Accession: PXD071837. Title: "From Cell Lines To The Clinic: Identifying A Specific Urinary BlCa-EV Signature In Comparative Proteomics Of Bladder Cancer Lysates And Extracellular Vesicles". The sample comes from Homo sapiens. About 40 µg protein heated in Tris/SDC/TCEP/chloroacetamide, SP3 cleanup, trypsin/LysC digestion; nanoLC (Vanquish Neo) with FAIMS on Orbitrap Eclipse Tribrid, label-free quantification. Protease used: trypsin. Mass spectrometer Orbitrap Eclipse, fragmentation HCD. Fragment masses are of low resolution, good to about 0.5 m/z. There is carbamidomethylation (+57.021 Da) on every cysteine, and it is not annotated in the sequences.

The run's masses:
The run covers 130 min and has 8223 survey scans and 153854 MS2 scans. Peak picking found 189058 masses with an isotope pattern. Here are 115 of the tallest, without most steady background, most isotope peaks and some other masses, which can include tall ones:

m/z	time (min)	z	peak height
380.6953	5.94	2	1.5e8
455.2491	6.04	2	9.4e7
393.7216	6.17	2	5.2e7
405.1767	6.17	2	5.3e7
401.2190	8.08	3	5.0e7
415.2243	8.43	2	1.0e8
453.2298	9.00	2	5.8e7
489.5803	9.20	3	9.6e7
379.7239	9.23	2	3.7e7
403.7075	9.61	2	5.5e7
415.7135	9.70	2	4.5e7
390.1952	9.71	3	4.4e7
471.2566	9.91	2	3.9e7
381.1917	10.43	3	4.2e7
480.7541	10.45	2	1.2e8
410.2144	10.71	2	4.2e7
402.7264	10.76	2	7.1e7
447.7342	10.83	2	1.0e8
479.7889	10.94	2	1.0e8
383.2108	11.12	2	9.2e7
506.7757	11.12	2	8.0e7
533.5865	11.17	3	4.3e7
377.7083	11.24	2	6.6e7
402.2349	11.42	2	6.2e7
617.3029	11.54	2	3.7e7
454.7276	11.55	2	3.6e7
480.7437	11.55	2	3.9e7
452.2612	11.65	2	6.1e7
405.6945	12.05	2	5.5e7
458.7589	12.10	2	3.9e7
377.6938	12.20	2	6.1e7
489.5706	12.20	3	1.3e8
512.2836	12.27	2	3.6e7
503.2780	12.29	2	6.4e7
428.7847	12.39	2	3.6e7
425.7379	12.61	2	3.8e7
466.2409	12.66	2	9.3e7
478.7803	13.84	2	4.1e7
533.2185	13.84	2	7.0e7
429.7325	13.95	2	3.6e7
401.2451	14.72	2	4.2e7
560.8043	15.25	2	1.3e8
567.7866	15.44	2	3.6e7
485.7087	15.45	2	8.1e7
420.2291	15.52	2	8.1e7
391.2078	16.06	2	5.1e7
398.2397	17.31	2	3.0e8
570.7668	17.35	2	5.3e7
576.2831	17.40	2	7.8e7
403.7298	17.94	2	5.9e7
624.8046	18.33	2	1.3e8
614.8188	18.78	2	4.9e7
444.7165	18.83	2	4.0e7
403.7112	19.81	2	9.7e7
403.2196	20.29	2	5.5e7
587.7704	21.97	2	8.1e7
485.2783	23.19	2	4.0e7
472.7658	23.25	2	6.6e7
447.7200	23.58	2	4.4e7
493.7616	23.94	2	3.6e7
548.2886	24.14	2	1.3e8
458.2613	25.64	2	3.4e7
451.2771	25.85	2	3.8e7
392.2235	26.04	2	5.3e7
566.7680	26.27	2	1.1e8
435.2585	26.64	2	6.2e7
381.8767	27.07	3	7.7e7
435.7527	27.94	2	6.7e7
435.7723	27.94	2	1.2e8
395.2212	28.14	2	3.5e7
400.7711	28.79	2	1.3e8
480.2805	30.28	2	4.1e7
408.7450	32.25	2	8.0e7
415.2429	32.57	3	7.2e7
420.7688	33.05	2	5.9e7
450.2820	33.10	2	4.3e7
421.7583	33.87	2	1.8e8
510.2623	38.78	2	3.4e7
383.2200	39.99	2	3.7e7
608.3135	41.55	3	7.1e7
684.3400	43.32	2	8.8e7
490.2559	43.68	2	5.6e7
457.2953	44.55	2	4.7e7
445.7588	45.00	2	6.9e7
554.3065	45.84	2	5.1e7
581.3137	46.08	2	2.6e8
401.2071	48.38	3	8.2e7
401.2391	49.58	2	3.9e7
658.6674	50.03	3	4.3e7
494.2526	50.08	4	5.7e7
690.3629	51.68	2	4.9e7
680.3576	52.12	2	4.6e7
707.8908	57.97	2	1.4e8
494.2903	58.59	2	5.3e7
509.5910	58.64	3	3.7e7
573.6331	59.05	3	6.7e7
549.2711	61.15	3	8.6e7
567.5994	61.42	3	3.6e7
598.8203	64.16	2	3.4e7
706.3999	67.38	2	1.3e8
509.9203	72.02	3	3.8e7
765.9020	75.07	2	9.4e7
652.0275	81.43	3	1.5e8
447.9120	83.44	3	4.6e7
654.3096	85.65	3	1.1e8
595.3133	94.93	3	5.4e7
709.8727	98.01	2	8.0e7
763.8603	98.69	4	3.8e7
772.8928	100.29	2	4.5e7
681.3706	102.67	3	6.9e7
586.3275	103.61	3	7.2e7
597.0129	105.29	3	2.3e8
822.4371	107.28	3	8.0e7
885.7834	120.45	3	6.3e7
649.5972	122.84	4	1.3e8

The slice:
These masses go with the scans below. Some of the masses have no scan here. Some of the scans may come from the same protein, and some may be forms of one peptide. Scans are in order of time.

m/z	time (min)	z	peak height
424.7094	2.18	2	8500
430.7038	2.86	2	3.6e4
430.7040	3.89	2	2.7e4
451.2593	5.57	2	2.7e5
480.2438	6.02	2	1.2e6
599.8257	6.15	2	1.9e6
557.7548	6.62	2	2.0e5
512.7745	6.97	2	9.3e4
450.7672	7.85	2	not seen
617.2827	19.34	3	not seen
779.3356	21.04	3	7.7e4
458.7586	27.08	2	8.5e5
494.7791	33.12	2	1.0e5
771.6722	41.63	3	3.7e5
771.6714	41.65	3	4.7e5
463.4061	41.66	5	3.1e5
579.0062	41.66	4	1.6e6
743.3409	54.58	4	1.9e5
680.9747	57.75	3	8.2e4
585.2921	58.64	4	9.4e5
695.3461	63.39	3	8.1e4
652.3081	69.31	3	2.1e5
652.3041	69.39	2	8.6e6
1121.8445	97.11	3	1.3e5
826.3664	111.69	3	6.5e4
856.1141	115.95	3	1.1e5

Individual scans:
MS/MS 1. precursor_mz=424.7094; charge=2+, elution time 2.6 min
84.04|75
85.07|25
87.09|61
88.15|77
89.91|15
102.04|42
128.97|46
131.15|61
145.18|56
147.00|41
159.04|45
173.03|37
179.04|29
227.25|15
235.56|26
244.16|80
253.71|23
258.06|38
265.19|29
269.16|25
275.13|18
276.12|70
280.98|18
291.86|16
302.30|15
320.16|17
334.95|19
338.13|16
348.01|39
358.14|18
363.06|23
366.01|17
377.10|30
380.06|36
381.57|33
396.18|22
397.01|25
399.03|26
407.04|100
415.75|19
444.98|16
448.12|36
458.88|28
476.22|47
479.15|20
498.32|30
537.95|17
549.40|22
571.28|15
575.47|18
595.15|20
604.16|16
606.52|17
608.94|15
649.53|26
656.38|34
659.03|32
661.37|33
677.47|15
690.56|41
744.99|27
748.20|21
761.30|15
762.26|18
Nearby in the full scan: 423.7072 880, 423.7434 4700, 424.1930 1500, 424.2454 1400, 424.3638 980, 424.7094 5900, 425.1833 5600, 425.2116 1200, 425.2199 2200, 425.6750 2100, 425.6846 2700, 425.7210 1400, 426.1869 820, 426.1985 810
Putative peptide: SAEEREK, 95%
What each peak is:
276.12  y2
131.15  a2
159.04  b2
147.00  y1
690.56  y5
399.03  b4-H2O
415.75  precursor-H2O++
761.30  y6

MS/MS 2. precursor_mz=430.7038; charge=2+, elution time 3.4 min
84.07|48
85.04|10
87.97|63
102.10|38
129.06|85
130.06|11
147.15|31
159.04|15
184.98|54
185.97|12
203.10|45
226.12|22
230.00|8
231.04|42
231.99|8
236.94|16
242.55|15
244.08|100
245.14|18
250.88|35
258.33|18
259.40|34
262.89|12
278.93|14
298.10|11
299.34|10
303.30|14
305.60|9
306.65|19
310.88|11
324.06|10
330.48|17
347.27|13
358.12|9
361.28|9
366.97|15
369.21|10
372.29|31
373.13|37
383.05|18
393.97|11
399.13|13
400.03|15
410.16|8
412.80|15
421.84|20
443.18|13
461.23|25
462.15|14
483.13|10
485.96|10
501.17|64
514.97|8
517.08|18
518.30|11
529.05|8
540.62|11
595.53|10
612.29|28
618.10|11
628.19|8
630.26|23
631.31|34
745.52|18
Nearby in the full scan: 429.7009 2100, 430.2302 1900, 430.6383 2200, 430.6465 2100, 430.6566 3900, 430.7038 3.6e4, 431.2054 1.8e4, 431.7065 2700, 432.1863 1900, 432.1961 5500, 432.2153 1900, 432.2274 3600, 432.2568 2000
Putative peptide: DDEEKPK, 99%
What each peak is:
244.08  y2
129.06  y1-H2O
501.17  y4
87.97  a1
203.10  a2
231.04  b2
373.13  y6++
147.15  y1
372.29  y3
630.26  y5
226.12  y2-H2O
421.84  precursor-H2O++
745.52  y6

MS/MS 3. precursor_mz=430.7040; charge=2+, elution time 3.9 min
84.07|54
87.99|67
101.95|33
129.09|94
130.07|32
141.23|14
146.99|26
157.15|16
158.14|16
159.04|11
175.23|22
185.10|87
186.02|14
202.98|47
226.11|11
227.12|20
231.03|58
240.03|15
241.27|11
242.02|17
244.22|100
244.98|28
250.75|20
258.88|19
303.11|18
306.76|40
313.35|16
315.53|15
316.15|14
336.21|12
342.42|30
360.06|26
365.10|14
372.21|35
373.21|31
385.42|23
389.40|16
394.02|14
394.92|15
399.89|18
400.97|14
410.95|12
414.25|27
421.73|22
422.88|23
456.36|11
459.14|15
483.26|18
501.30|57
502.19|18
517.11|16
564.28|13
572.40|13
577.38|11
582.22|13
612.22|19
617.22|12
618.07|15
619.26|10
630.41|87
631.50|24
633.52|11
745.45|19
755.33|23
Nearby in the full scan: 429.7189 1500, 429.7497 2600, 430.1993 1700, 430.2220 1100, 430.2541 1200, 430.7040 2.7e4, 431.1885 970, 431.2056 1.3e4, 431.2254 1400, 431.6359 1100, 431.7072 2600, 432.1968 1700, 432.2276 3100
Same precursor as scan 2. Recurring here: scan 2's b2, y1, y2, y3, y4, y5 and y6.
Putative peptide: DDEEKPK, 99%
What each peak is:
244.22  y2
129.09  y1-H2O
630.41  y5
87.99  a1
231.03  b2
501.30  y4
202.98  a2
372.21  y3
360.06  b3
146.99  y1
631.50  y5 13C
421.73  precursor-H2O++
227.12  y2-NH3
745.45  y6
502.19  y4 13C
483.26  y4-H2O
617.22  b5
226.11  y2-H2O

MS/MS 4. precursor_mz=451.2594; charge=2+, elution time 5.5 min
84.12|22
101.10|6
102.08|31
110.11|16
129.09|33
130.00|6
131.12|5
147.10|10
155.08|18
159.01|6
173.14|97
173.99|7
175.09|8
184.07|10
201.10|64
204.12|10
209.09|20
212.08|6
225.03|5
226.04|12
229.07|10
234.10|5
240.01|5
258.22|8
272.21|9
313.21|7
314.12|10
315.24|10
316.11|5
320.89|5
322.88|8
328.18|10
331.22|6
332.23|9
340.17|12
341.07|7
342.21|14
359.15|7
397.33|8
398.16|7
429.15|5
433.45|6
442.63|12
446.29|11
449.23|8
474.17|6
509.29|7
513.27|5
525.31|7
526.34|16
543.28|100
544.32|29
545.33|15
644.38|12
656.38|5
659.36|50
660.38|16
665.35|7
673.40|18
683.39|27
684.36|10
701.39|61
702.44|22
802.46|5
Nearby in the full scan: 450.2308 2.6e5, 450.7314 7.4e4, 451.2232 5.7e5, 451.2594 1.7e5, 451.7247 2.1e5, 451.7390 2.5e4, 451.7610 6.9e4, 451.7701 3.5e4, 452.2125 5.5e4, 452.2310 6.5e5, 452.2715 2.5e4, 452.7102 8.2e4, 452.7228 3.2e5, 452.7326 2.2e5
Putative peptide: VTGGPGTKGK, 99%
What each peak is:
173.14  a2
201.10  b2
701.39  y8
129.09  y1-H2O
683.39  y8-H2O
702.44  y8 13C
644.38  y7
204.12  y2
147.10  y1
684.36  y8-H2O 13C
332.23  y3
322.88  y7++
258.22  b3
433.45  y4
802.46  y9
240.01  b3-H2O

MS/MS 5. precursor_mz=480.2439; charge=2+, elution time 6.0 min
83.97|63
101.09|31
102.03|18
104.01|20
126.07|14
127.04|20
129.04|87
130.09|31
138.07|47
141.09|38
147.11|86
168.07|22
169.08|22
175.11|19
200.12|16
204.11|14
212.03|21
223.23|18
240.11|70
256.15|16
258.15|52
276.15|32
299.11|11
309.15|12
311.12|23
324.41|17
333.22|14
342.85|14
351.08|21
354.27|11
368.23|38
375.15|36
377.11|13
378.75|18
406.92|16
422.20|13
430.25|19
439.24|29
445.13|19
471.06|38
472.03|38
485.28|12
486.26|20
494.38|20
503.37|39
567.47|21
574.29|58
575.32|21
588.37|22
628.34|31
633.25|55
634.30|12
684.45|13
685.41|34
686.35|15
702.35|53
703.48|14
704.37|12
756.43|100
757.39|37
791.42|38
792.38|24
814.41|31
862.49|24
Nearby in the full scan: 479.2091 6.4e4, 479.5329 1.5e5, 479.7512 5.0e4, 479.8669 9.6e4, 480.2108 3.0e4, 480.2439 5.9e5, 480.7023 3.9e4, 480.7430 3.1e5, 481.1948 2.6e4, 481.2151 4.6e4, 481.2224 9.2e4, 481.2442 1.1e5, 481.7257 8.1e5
Putative peptide: EQQAQVEK, 99%
What each peak is:
129.04  y1-H2O
147.11  y1
240.11  b2-H2O
574.29  y5
702.35  y6
258.15  b2
503.37  y4
471.06  precursor-H2O++
368.23  b3-H2O
375.15  y3
276.15  y2
439.24  b4-H2O
575.32  y5 13C
486.26  y4-NH3
703.48  y6 13C
684.45  b6 or y6-H2O
485.28  y4-H2O

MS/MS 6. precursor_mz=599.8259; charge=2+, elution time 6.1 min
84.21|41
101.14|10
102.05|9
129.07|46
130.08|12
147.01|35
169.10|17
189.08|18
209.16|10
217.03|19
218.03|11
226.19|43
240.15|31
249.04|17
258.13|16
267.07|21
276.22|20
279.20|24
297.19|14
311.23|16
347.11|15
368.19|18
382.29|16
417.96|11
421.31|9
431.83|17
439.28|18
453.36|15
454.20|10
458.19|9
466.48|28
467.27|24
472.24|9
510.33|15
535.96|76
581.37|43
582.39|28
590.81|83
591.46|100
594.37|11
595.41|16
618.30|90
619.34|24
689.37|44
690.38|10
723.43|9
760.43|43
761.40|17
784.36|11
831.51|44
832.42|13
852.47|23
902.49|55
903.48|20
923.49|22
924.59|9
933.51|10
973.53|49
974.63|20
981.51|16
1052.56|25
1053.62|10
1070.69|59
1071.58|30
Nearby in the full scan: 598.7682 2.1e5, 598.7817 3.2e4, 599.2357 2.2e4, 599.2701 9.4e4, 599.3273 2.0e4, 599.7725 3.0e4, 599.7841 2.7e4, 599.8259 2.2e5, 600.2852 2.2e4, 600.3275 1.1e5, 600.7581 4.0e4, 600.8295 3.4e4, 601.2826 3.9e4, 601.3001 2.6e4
Putative peptide: QQLEAGPEKAK, 40%; VPKGQEGQVEK, 15%
Another sequence also explains some of the peaks.
What each peak is under the best match:
590.81  precursor-H2O++
535.96  y10++
1070.69  y10
129.07  y1-H2O
147.01  y1
240.15  b2-NH3
1071.58  y10 13C
1052.56  b10
981.51  b9
101.14  a1
1053.62  b10 13C
458.19  y4-NH3

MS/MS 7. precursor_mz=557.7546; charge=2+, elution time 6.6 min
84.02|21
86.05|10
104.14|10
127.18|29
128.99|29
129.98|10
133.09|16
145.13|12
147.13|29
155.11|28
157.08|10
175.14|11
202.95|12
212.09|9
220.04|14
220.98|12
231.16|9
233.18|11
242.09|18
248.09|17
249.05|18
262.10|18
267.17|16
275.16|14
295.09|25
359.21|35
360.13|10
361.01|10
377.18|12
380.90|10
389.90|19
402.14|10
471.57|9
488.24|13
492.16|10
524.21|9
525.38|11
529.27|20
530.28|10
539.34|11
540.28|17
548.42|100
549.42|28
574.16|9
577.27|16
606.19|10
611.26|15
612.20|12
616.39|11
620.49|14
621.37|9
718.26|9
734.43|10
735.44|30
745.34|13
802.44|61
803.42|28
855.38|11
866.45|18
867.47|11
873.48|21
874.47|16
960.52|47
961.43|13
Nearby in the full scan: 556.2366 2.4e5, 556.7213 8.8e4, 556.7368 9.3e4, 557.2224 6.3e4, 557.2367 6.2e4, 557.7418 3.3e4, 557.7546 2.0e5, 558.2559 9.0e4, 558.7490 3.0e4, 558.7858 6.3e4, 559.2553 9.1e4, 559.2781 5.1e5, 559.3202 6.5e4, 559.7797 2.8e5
Putative peptide: GPSAGEQEPDK, 99%
What each peak is:
548.42  precursor-H2O++
802.44  y7
960.52  y9
359.21  y3
147.13  y1
127.18  a2
803.42  y7 13C
155.11  b2
295.09  b4-H2O
873.48  y8
529.27  y10++
242.09  b3
262.10  y2
961.43  y9 13C
745.34  y6
488.24  y4
616.39  y5
360.13  y3 13C

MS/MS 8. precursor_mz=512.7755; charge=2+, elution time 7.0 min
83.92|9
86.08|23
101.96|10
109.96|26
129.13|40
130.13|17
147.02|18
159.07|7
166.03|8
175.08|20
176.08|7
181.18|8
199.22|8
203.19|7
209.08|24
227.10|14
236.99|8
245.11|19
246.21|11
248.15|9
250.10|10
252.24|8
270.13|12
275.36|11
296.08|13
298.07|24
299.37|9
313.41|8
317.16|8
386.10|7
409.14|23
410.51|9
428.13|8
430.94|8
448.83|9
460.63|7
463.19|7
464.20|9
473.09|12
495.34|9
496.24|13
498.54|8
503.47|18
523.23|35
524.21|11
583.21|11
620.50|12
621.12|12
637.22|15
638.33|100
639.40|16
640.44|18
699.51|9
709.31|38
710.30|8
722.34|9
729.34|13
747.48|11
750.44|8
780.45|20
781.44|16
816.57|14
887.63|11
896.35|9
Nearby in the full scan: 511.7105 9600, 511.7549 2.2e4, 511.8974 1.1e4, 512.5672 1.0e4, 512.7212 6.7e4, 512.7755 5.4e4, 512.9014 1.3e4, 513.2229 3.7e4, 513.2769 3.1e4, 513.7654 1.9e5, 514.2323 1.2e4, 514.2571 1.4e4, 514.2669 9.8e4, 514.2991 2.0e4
Putative peptide: HASPEDIKK, 99%
What each peak is:
129.13  y1-H2O
209.08  b2
86.08  imm. L/I
147.02  y1
637.22  b6
729.34  y6
296.08  b3
722.34  a7
750.44  b7
252.24  y4++
317.16  y5++

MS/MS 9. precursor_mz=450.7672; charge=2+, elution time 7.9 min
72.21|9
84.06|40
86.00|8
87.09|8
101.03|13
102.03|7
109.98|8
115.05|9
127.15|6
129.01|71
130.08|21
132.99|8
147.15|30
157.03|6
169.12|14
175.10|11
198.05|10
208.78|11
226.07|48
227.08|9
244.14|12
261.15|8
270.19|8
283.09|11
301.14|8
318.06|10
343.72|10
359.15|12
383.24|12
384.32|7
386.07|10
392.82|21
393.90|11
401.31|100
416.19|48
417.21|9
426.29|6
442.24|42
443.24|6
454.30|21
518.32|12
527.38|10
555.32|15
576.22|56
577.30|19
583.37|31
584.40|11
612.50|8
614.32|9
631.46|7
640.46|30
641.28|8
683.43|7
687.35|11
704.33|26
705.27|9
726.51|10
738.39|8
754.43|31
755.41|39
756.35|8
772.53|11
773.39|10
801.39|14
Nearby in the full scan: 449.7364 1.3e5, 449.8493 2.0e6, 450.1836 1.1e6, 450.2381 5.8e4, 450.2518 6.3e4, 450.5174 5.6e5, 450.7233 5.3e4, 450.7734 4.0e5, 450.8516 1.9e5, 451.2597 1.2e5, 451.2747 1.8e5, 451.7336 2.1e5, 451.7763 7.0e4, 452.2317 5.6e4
Putative peptide: RLIAEGNK, 99%
What each peak is:
129.01  a1 or y1-H2O
442.24  precursor-H2O++
583.37  b5
754.43  b7
640.46  b6
147.15  y1
454.30  b4
518.32  y5
383.24  b3
244.14  y2-NH3
584.40  b5 13C
318.06  y3
614.32  y6-NH3
301.14  y3-NH3
86.00  imm. L/I
641.28  b6 13C
261.15  y2
270.19  b2
631.46  y6
426.29  a4

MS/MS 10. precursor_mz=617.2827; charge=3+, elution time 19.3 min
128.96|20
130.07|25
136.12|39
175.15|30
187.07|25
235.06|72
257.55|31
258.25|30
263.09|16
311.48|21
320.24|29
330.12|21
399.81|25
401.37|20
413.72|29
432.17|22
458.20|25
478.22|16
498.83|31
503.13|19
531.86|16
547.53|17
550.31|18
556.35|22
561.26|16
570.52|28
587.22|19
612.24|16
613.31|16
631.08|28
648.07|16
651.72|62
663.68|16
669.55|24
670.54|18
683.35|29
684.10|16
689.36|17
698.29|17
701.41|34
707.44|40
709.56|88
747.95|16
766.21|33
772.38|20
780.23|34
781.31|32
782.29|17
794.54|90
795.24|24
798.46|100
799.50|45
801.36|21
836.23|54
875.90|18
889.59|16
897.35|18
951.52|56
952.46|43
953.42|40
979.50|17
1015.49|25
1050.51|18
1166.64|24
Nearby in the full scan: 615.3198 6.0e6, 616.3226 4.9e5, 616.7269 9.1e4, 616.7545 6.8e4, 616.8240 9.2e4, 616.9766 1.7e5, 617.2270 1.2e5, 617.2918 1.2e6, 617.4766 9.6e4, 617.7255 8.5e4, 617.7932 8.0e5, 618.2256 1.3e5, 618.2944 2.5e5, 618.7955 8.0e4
Putative peptide: VYGIDSSNTNTHGAEER, 99%
What each peak is:
794.54  y15++
709.56  y13++ or b14++
235.06  a2
651.72  y12++
836.23  b8
136.12  imm. Y
766.21  y14++
175.15  y1
320.24  b3
875.90  y16++
698.29  y6
561.26  y5
263.09  b2

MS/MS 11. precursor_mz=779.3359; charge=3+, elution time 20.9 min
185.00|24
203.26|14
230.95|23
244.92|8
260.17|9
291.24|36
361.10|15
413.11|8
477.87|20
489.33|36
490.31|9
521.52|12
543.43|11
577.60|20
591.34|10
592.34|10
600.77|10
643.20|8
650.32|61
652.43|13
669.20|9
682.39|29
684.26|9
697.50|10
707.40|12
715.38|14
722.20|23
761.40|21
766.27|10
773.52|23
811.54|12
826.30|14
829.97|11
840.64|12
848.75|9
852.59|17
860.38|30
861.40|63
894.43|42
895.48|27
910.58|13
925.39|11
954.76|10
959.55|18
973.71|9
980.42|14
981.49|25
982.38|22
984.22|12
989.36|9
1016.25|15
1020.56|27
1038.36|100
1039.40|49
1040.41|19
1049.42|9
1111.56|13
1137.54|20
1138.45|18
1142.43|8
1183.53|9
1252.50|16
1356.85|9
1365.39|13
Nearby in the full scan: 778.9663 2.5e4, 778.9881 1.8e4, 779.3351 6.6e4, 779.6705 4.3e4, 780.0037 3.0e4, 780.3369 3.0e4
Putative peptide: DDEEKPKIEDVGSDEEDDSGK, 99%
What each peak is:
1038.36  y10
650.32  y6
1039.40  y10 13C
894.43  y8
291.24  y3
489.33  b4
860.38  y16++
895.48  y8 13C
981.49  y9
773.52  precursor-H2O+++
722.20  b13++
761.40  y7-H2O
1137.54  y11
1138.45  y11 13C
1252.50  y12
591.34  b10-H2O++
490.31  b4 13C
989.36  y18++

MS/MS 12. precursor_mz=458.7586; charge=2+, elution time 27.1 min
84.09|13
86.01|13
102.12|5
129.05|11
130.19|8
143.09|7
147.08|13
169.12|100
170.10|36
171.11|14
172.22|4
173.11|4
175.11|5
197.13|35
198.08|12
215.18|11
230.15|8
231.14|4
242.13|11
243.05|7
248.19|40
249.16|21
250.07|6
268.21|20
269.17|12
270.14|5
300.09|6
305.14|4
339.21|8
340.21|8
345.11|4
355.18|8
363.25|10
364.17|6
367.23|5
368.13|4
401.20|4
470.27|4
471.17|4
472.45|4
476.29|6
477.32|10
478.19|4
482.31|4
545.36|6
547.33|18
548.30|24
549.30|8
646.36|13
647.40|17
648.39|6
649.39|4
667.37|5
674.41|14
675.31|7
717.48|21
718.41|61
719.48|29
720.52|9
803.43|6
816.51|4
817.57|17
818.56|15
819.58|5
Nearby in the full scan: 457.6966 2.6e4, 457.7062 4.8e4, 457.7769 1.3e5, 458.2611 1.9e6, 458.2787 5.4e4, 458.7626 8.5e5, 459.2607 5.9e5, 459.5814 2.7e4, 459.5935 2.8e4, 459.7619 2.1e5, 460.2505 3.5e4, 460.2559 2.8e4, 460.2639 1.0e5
Putative peptide: VPATATQTK, 99%
What each peak is:
169.12  a2
248.19  y2
197.13  b2
548.30  y5
268.21  b3
817.57  y8
147.08  y1
129.05  y1-H2O
477.32  y4
549.30  y5 13C
478.19  y4 13C

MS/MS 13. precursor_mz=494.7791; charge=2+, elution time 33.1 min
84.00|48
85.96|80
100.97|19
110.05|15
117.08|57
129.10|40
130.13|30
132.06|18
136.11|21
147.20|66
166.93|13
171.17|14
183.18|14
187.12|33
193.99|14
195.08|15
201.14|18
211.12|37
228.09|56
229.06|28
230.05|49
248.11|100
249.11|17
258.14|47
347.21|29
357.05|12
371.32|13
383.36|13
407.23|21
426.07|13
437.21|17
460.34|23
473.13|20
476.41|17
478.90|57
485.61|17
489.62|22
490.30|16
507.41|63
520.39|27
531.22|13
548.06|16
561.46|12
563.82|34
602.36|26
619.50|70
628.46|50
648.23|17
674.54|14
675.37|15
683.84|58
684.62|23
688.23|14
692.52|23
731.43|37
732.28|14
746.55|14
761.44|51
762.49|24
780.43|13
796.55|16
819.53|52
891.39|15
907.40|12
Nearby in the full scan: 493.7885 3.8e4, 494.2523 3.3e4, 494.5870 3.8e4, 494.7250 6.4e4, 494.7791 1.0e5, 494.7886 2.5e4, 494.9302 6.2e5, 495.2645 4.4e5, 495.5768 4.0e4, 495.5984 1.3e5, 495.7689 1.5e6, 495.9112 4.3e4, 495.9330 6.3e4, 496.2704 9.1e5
Putative peptide: KVLSGPMEK, 99%
What each peak is:
85.96  imm. L/I
147.20  y1
228.09  b2
761.44  y7
129.10  y1-H2O
211.12  b2-NH3
762.49  y7 13C
407.23  y3
648.23  y6
561.46  y5

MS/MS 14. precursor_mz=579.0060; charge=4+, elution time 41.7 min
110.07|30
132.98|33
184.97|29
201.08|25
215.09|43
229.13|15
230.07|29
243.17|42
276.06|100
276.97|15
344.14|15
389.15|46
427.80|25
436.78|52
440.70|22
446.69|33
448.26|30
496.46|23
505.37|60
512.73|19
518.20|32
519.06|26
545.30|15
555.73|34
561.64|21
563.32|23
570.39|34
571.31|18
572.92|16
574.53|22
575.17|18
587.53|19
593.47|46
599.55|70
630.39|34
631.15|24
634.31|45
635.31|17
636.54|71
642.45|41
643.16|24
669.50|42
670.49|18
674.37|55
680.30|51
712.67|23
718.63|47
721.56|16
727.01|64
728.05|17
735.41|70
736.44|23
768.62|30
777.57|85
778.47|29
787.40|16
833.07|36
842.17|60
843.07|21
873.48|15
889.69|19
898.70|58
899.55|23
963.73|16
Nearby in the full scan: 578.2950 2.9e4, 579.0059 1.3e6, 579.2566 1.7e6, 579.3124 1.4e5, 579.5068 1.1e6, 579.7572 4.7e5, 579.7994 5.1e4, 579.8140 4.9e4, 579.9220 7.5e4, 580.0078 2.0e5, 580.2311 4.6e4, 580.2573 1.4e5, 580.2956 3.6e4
Putative peptide: CDLELETN(deam)GRDHHTADLCR, 90%
What each peak is:
276.06  b2
777.57  y13++
599.55  y15+++
735.41  y6
727.01  y12++
842.17  y14++
505.37  y8++
898.70  y15++
436.78  y7++
680.30  y17+++
718.63  y18+++
389.15  b3
634.31  y5
669.50  y11++
642.45  y16+++
132.98  a1
446.69  y11+++
518.20  b4
448.26  y3
110.07  imm. H
563.32  y4
736.44  y6 13C
574.53  precursor-H2O++++
635.31  y5 13C
721.56  b12++
545.30  y4-H2O

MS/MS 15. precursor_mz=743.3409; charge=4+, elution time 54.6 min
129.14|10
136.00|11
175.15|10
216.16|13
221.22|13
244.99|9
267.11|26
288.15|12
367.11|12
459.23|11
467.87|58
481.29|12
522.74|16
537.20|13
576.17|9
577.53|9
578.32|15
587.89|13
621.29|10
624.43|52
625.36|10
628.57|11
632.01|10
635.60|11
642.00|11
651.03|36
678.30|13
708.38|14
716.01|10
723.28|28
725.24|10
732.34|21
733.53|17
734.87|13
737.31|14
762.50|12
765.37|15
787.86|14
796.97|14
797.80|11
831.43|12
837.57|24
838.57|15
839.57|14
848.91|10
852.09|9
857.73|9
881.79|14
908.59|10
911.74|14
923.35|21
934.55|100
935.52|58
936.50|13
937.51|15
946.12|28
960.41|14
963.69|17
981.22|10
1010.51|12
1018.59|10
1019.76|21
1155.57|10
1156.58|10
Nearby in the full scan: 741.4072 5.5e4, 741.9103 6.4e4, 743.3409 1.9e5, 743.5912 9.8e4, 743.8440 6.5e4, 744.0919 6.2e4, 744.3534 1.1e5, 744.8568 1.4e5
Putative peptide: EHANDQQHIQVYEN(deam)GGSQPNVSSQFR, 80%; EHANDQQHIQVYENGGSQPN(deam)VSSQFR, 10%
The peaks do not settle the modification site.
What each peak is under the best match:
934.55  y8
935.52  y8 13C
467.87  y8++
624.43  y5
651.03  b11++
723.28  y6
946.12  b17-H2O++
267.11  b2
837.57  y7
732.34  b12++
838.57  y7 13C
960.41  b8
911.74  b16++
796.97  b13++
537.20  y4 or b9++
678.30  b6-NH3
136.00  imm. Y
625.36  y5 13C
175.15  y1

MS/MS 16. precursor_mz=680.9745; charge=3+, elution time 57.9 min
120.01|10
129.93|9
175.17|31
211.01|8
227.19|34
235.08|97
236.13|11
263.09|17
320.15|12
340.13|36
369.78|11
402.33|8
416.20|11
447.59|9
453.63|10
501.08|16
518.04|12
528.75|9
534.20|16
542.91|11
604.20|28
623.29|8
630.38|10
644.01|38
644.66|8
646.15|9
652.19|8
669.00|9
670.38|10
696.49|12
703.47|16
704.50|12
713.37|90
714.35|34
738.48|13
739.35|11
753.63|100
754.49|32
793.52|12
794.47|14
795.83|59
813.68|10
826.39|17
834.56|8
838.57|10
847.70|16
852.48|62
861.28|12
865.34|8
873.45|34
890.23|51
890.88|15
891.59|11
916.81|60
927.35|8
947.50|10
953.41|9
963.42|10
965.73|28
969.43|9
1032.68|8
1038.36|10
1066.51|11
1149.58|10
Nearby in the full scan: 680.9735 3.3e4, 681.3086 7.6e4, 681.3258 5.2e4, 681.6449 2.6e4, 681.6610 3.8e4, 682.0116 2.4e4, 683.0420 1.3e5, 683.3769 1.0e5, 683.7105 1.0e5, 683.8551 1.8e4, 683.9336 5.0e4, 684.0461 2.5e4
Putative peptide: DFGSEPQMADHLPPQESR, 99%
What each peak is:
753.63  y13++
235.08  a2
713.37  y6
714.35  y6 13C
175.17  y1
826.39  y7
263.09  b2
890.88  b16++
320.15  b3
861.28  y15++
120.01  imm. F
1149.58  y10

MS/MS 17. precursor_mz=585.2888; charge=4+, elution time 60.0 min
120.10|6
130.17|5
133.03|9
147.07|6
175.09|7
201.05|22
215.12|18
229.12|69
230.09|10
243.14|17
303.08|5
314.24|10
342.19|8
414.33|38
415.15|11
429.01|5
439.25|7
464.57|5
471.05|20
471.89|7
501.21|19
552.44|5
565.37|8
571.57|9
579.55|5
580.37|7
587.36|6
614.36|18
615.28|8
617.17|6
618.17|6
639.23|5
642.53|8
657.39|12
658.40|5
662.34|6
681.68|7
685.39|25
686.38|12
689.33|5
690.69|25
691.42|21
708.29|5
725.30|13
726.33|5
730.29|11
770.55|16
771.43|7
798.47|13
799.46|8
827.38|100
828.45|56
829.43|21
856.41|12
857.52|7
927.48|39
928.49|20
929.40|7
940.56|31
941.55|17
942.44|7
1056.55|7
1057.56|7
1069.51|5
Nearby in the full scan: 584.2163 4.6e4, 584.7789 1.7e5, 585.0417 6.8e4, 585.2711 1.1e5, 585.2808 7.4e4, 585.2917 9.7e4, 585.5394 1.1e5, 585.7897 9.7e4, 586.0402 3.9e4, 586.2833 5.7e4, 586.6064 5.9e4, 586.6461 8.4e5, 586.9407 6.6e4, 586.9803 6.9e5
Putative peptide: DRTQIAICPN(deam)NHEVHIYEK, 50%; DRTQIAICPNN(deam)HEVHIYEK, 45%
The peaks do not settle the modification site.
What each peak is under the best match:
827.38  y13++
940.56  b8-H2O
685.39  b6
690.69  y11++
501.21  b4
614.36  b5
941.55  b8-H2O 13C
798.47  b7
657.39  a6
686.38  b6 13C
642.53  y10++
615.28  b5 13C
799.46  b7 13C
439.25  y3
147.07  y1
130.17  y1-NH3
552.44  y4
689.33  y5

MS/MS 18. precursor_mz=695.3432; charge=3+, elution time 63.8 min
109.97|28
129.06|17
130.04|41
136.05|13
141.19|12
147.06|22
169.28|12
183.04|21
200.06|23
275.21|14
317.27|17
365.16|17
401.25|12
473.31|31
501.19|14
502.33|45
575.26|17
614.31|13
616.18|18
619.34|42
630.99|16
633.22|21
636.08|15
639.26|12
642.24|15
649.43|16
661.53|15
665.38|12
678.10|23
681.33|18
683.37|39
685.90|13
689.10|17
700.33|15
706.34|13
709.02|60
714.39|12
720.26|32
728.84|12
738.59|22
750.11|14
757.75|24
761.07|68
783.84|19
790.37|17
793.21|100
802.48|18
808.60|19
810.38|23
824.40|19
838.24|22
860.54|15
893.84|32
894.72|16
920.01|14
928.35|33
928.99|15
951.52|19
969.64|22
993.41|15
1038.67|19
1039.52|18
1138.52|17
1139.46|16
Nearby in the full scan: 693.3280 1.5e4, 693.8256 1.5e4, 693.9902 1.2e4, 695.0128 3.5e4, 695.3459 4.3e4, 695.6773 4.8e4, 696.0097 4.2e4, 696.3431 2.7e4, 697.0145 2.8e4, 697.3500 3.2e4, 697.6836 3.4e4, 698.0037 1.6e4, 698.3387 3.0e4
Putative peptide: NLHDALSGHTSN(deam)NIYEAVK, 50%; NLHDALSGHTSNN(deam)IYEAVK, 40%
The peaks do not settle the modification site.
What each peak is under the best match:
473.31  b9++
109.97  imm. H
147.06  y1
738.59  b14++
969.64  b18++
183.04  b3++
1038.67  y9
951.52  y8
808.60  b8
365.16  b3
317.27  y3
790.37  b8-H2O
129.06  y1-H2O
860.54  y16++
928.99  y17++
920.01  b17++ or y17-H2O++
136.05  imm. Y
639.26  y11++

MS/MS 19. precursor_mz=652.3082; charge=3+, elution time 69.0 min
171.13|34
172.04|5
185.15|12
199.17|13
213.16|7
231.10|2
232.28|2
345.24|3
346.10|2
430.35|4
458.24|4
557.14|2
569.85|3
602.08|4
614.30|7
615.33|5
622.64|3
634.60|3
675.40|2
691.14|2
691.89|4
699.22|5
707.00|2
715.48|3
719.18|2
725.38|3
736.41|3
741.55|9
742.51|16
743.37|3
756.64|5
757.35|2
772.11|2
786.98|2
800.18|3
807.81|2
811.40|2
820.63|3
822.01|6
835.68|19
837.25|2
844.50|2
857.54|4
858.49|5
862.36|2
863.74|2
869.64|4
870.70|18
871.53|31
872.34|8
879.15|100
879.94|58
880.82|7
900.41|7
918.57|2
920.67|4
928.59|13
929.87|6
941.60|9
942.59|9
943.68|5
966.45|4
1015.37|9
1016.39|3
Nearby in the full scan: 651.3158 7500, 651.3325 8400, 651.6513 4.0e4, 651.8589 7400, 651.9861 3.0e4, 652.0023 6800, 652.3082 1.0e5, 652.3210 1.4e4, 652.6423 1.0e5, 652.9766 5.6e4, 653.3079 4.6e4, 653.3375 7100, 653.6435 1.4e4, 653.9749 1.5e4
Putative peptide: VVSGMVNCNDDQGVLLGR plus a sodium ion in place of a proton (+21.982 Da), site not determined, 90%
What each peak is:
879.15  y16++
171.13  a2
835.68  y15++
742.51  y7
199.17  b2
928.59  y17++
741.55  y13++
614.30  y6
691.89  y12++
458.24  y4
743.37  y7 13C
345.24  y3
232.28  y2

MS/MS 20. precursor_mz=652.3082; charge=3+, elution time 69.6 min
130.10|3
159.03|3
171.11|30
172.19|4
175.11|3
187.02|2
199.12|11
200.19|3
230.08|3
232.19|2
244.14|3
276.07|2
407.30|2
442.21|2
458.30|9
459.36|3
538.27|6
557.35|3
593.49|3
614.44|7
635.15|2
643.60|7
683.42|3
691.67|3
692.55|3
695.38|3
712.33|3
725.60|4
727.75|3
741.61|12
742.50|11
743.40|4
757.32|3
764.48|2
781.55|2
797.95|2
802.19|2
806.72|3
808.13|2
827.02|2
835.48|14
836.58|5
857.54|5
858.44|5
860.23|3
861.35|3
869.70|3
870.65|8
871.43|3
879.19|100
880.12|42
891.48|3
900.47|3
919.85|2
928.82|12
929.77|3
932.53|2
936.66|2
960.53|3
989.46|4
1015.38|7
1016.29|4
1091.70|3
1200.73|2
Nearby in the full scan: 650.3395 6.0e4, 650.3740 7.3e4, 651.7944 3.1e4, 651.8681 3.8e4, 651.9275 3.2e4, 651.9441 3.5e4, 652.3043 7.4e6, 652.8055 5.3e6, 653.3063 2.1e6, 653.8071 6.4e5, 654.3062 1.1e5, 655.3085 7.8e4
The same precursor as scan 19. Recurring here: that scan's b2, y2, y4, y6, y13++, y15++, y16++ and y17++.
Putative peptide: VVSGMVNCNDDQGVLLGR and a sodium ion in place of a proton (+21.982 Da), position not fixed by the fragments, 90%
What each peak is:
879.19  y16++
171.11  a2
835.48  y15++
741.61  y13++
928.82  y17++
199.12  b2
458.30  y4
614.44  y6
175.11  y1
459.36  y4 13C
557.35  y5
232.19  y2

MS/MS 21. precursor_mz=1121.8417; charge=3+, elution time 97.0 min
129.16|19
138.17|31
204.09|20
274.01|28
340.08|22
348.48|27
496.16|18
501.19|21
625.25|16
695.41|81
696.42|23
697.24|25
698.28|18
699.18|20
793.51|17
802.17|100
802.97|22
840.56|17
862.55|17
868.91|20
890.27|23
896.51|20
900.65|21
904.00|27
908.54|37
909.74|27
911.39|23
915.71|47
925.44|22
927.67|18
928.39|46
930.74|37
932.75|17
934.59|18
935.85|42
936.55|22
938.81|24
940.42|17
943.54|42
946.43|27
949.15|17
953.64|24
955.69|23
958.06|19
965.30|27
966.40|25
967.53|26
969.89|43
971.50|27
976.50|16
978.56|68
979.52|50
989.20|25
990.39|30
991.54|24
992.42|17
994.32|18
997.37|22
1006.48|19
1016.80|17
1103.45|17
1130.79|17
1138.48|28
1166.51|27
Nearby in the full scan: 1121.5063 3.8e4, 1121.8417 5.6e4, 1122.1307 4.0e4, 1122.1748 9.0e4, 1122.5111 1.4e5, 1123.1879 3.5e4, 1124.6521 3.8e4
Putative peptide: DPDSN(deam)PYSLLDTSEPEPPVDSEPGEPPPASAR, 40%
What each peak is:
802.17  y16++
695.41  y7
978.56  y10
990.39  b9
348.48  y7++
696.42  y7 13C
501.19  y5
1103.45  b10

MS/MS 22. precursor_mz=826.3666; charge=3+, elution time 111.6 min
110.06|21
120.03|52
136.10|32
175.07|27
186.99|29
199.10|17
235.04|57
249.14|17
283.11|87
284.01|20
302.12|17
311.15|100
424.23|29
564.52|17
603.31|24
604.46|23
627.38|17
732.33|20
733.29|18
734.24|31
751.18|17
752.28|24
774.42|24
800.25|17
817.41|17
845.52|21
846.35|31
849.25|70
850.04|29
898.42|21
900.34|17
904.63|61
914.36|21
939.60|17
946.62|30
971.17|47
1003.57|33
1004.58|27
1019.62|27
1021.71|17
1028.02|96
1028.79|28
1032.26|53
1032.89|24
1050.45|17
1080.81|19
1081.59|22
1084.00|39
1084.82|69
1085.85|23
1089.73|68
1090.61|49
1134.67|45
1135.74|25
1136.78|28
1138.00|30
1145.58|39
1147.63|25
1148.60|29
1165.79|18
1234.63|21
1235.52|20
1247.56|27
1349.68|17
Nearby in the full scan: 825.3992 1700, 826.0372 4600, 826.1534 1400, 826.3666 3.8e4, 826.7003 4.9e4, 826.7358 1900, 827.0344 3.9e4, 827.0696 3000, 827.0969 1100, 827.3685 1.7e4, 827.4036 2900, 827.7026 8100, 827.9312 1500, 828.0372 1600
Putative peptide: EGLN(deam)GGGGGGSHFDSPFEFGFTFR, 40%
What each peak is:
1028.02  b21++
1089.73  y21++
1032.26  y20++
120.03  imm. F
1003.57  y19++
946.62  y17++
186.99  b2
175.07  y1
1147.63  y9
774.42  y6
110.06  imm. H
1234.63  y10
1235.52  y10 13C
1349.68  y11
627.38  y5
817.41  y13++
1050.45  y8

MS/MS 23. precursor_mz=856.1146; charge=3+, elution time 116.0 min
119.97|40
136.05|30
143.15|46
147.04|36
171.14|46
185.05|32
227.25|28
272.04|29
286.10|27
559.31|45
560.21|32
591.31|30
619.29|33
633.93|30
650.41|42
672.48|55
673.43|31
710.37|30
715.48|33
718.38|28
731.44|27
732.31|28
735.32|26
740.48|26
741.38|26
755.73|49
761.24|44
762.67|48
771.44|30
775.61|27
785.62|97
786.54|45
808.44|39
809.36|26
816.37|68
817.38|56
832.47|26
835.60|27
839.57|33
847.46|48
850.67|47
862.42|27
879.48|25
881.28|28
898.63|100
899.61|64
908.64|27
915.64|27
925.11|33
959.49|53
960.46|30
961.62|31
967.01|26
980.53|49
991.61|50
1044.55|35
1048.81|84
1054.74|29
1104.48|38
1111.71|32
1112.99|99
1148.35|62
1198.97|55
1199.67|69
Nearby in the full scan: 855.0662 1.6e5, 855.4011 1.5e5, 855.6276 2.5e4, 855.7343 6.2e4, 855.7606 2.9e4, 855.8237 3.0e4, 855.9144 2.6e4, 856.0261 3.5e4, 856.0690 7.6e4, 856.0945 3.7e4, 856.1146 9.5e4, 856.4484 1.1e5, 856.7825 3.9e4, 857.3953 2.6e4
Putative peptide: not identified

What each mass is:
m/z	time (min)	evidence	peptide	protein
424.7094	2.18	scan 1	SAEEREK	CCT6A
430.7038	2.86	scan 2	DDEEKPK	HSP90AB1 (or a close relative)
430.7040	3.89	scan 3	DDEEKPK	HSP90AB1 (or a close relative)
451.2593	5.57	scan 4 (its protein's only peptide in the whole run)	VTGGPGTKGK	OLFML3 (rests on one peptide)
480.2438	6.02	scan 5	EQQAQVEK	SF3B2
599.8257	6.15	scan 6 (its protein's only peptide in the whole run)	QQLEAGPEKAK (only a guess)	RASGEF1A, if the peptide is right (rests on one peptide)
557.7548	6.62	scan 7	GPSAGEQEPDK	a variant or close relative of METAP2
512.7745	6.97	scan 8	HASPEDIKK	DNAJB6
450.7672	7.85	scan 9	RLIAEGNK	PGM2
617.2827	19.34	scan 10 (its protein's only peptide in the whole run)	VYGIDSSNTNTHGAEER	METTL25 (rests on one peptide)
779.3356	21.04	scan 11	DDEEKPKIEDVGSDEEDDSGK	HSP90AB1 (or a close relative)
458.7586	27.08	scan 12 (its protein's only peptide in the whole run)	VPATATQTK	NFRKB (rests on one peptide)
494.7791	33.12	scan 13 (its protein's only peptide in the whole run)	KVLSGPMEK	ERCC6L2 (rests on one peptide)
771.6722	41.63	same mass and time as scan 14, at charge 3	CDLELETN(deam)GRDHHTADLCR	TGM2
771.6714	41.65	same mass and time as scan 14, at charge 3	CDLELETN(deam)GRDHHTADLCR	TGM2
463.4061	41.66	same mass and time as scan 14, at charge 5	CDLELETN(deam)GRDHHTADLCR	TGM2
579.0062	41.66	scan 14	CDLELETN(deam)GRDHHTADLCR	TGM2
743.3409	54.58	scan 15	EHANDQQHIQVYEN(deam)GGSQPNVSSQFR (site uncertain)	TEX10
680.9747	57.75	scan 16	DFGSEPQMADHLPPQESR	YLPM1
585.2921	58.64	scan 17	DRTQIAICPN(deam)NHEVHIYEK (site uncertain)	ARPC1B
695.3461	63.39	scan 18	NLHDALSGHTSN(deam)NIYEAVK (site uncertain)	ELP3
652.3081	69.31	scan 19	VVSGMVNCNDDQGVLLGR and a sodium ion in place of a proton (+21.982 Da), position not fixed by the fragments	TGM2
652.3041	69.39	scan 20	VVSGMVNCNDDQGVLLGR with a sodium ion in place of a proton (+21.982 Da) (unlocalised)	TGM2
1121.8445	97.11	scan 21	DPDSN(deam)PYSLLDTSEPEPPVDSEPGEPPPASAR (only a guess)	FXR2, if the peptide is right
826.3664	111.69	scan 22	EGLN(deam)GGGGGGSHFDSPFEFGFTFR (only a guess)	DNAJB6, if the peptide is right
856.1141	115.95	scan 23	unassigned	-

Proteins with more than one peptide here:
- Scans 2, 3 and 11: 2 peptides of Heat shock protein HSP 90-beta (HSP90AB1, P08238). These scans cover residues 243-263 of its 724 residues. Each could also come from a close relative.
- Scans 14, 19 and 20: 2 peptides of Protein-glutamine gamma-glutamyltransferase 2 (TGM2, P21980). These scans cover residues 10-28 and 223-240 of its 687 residues.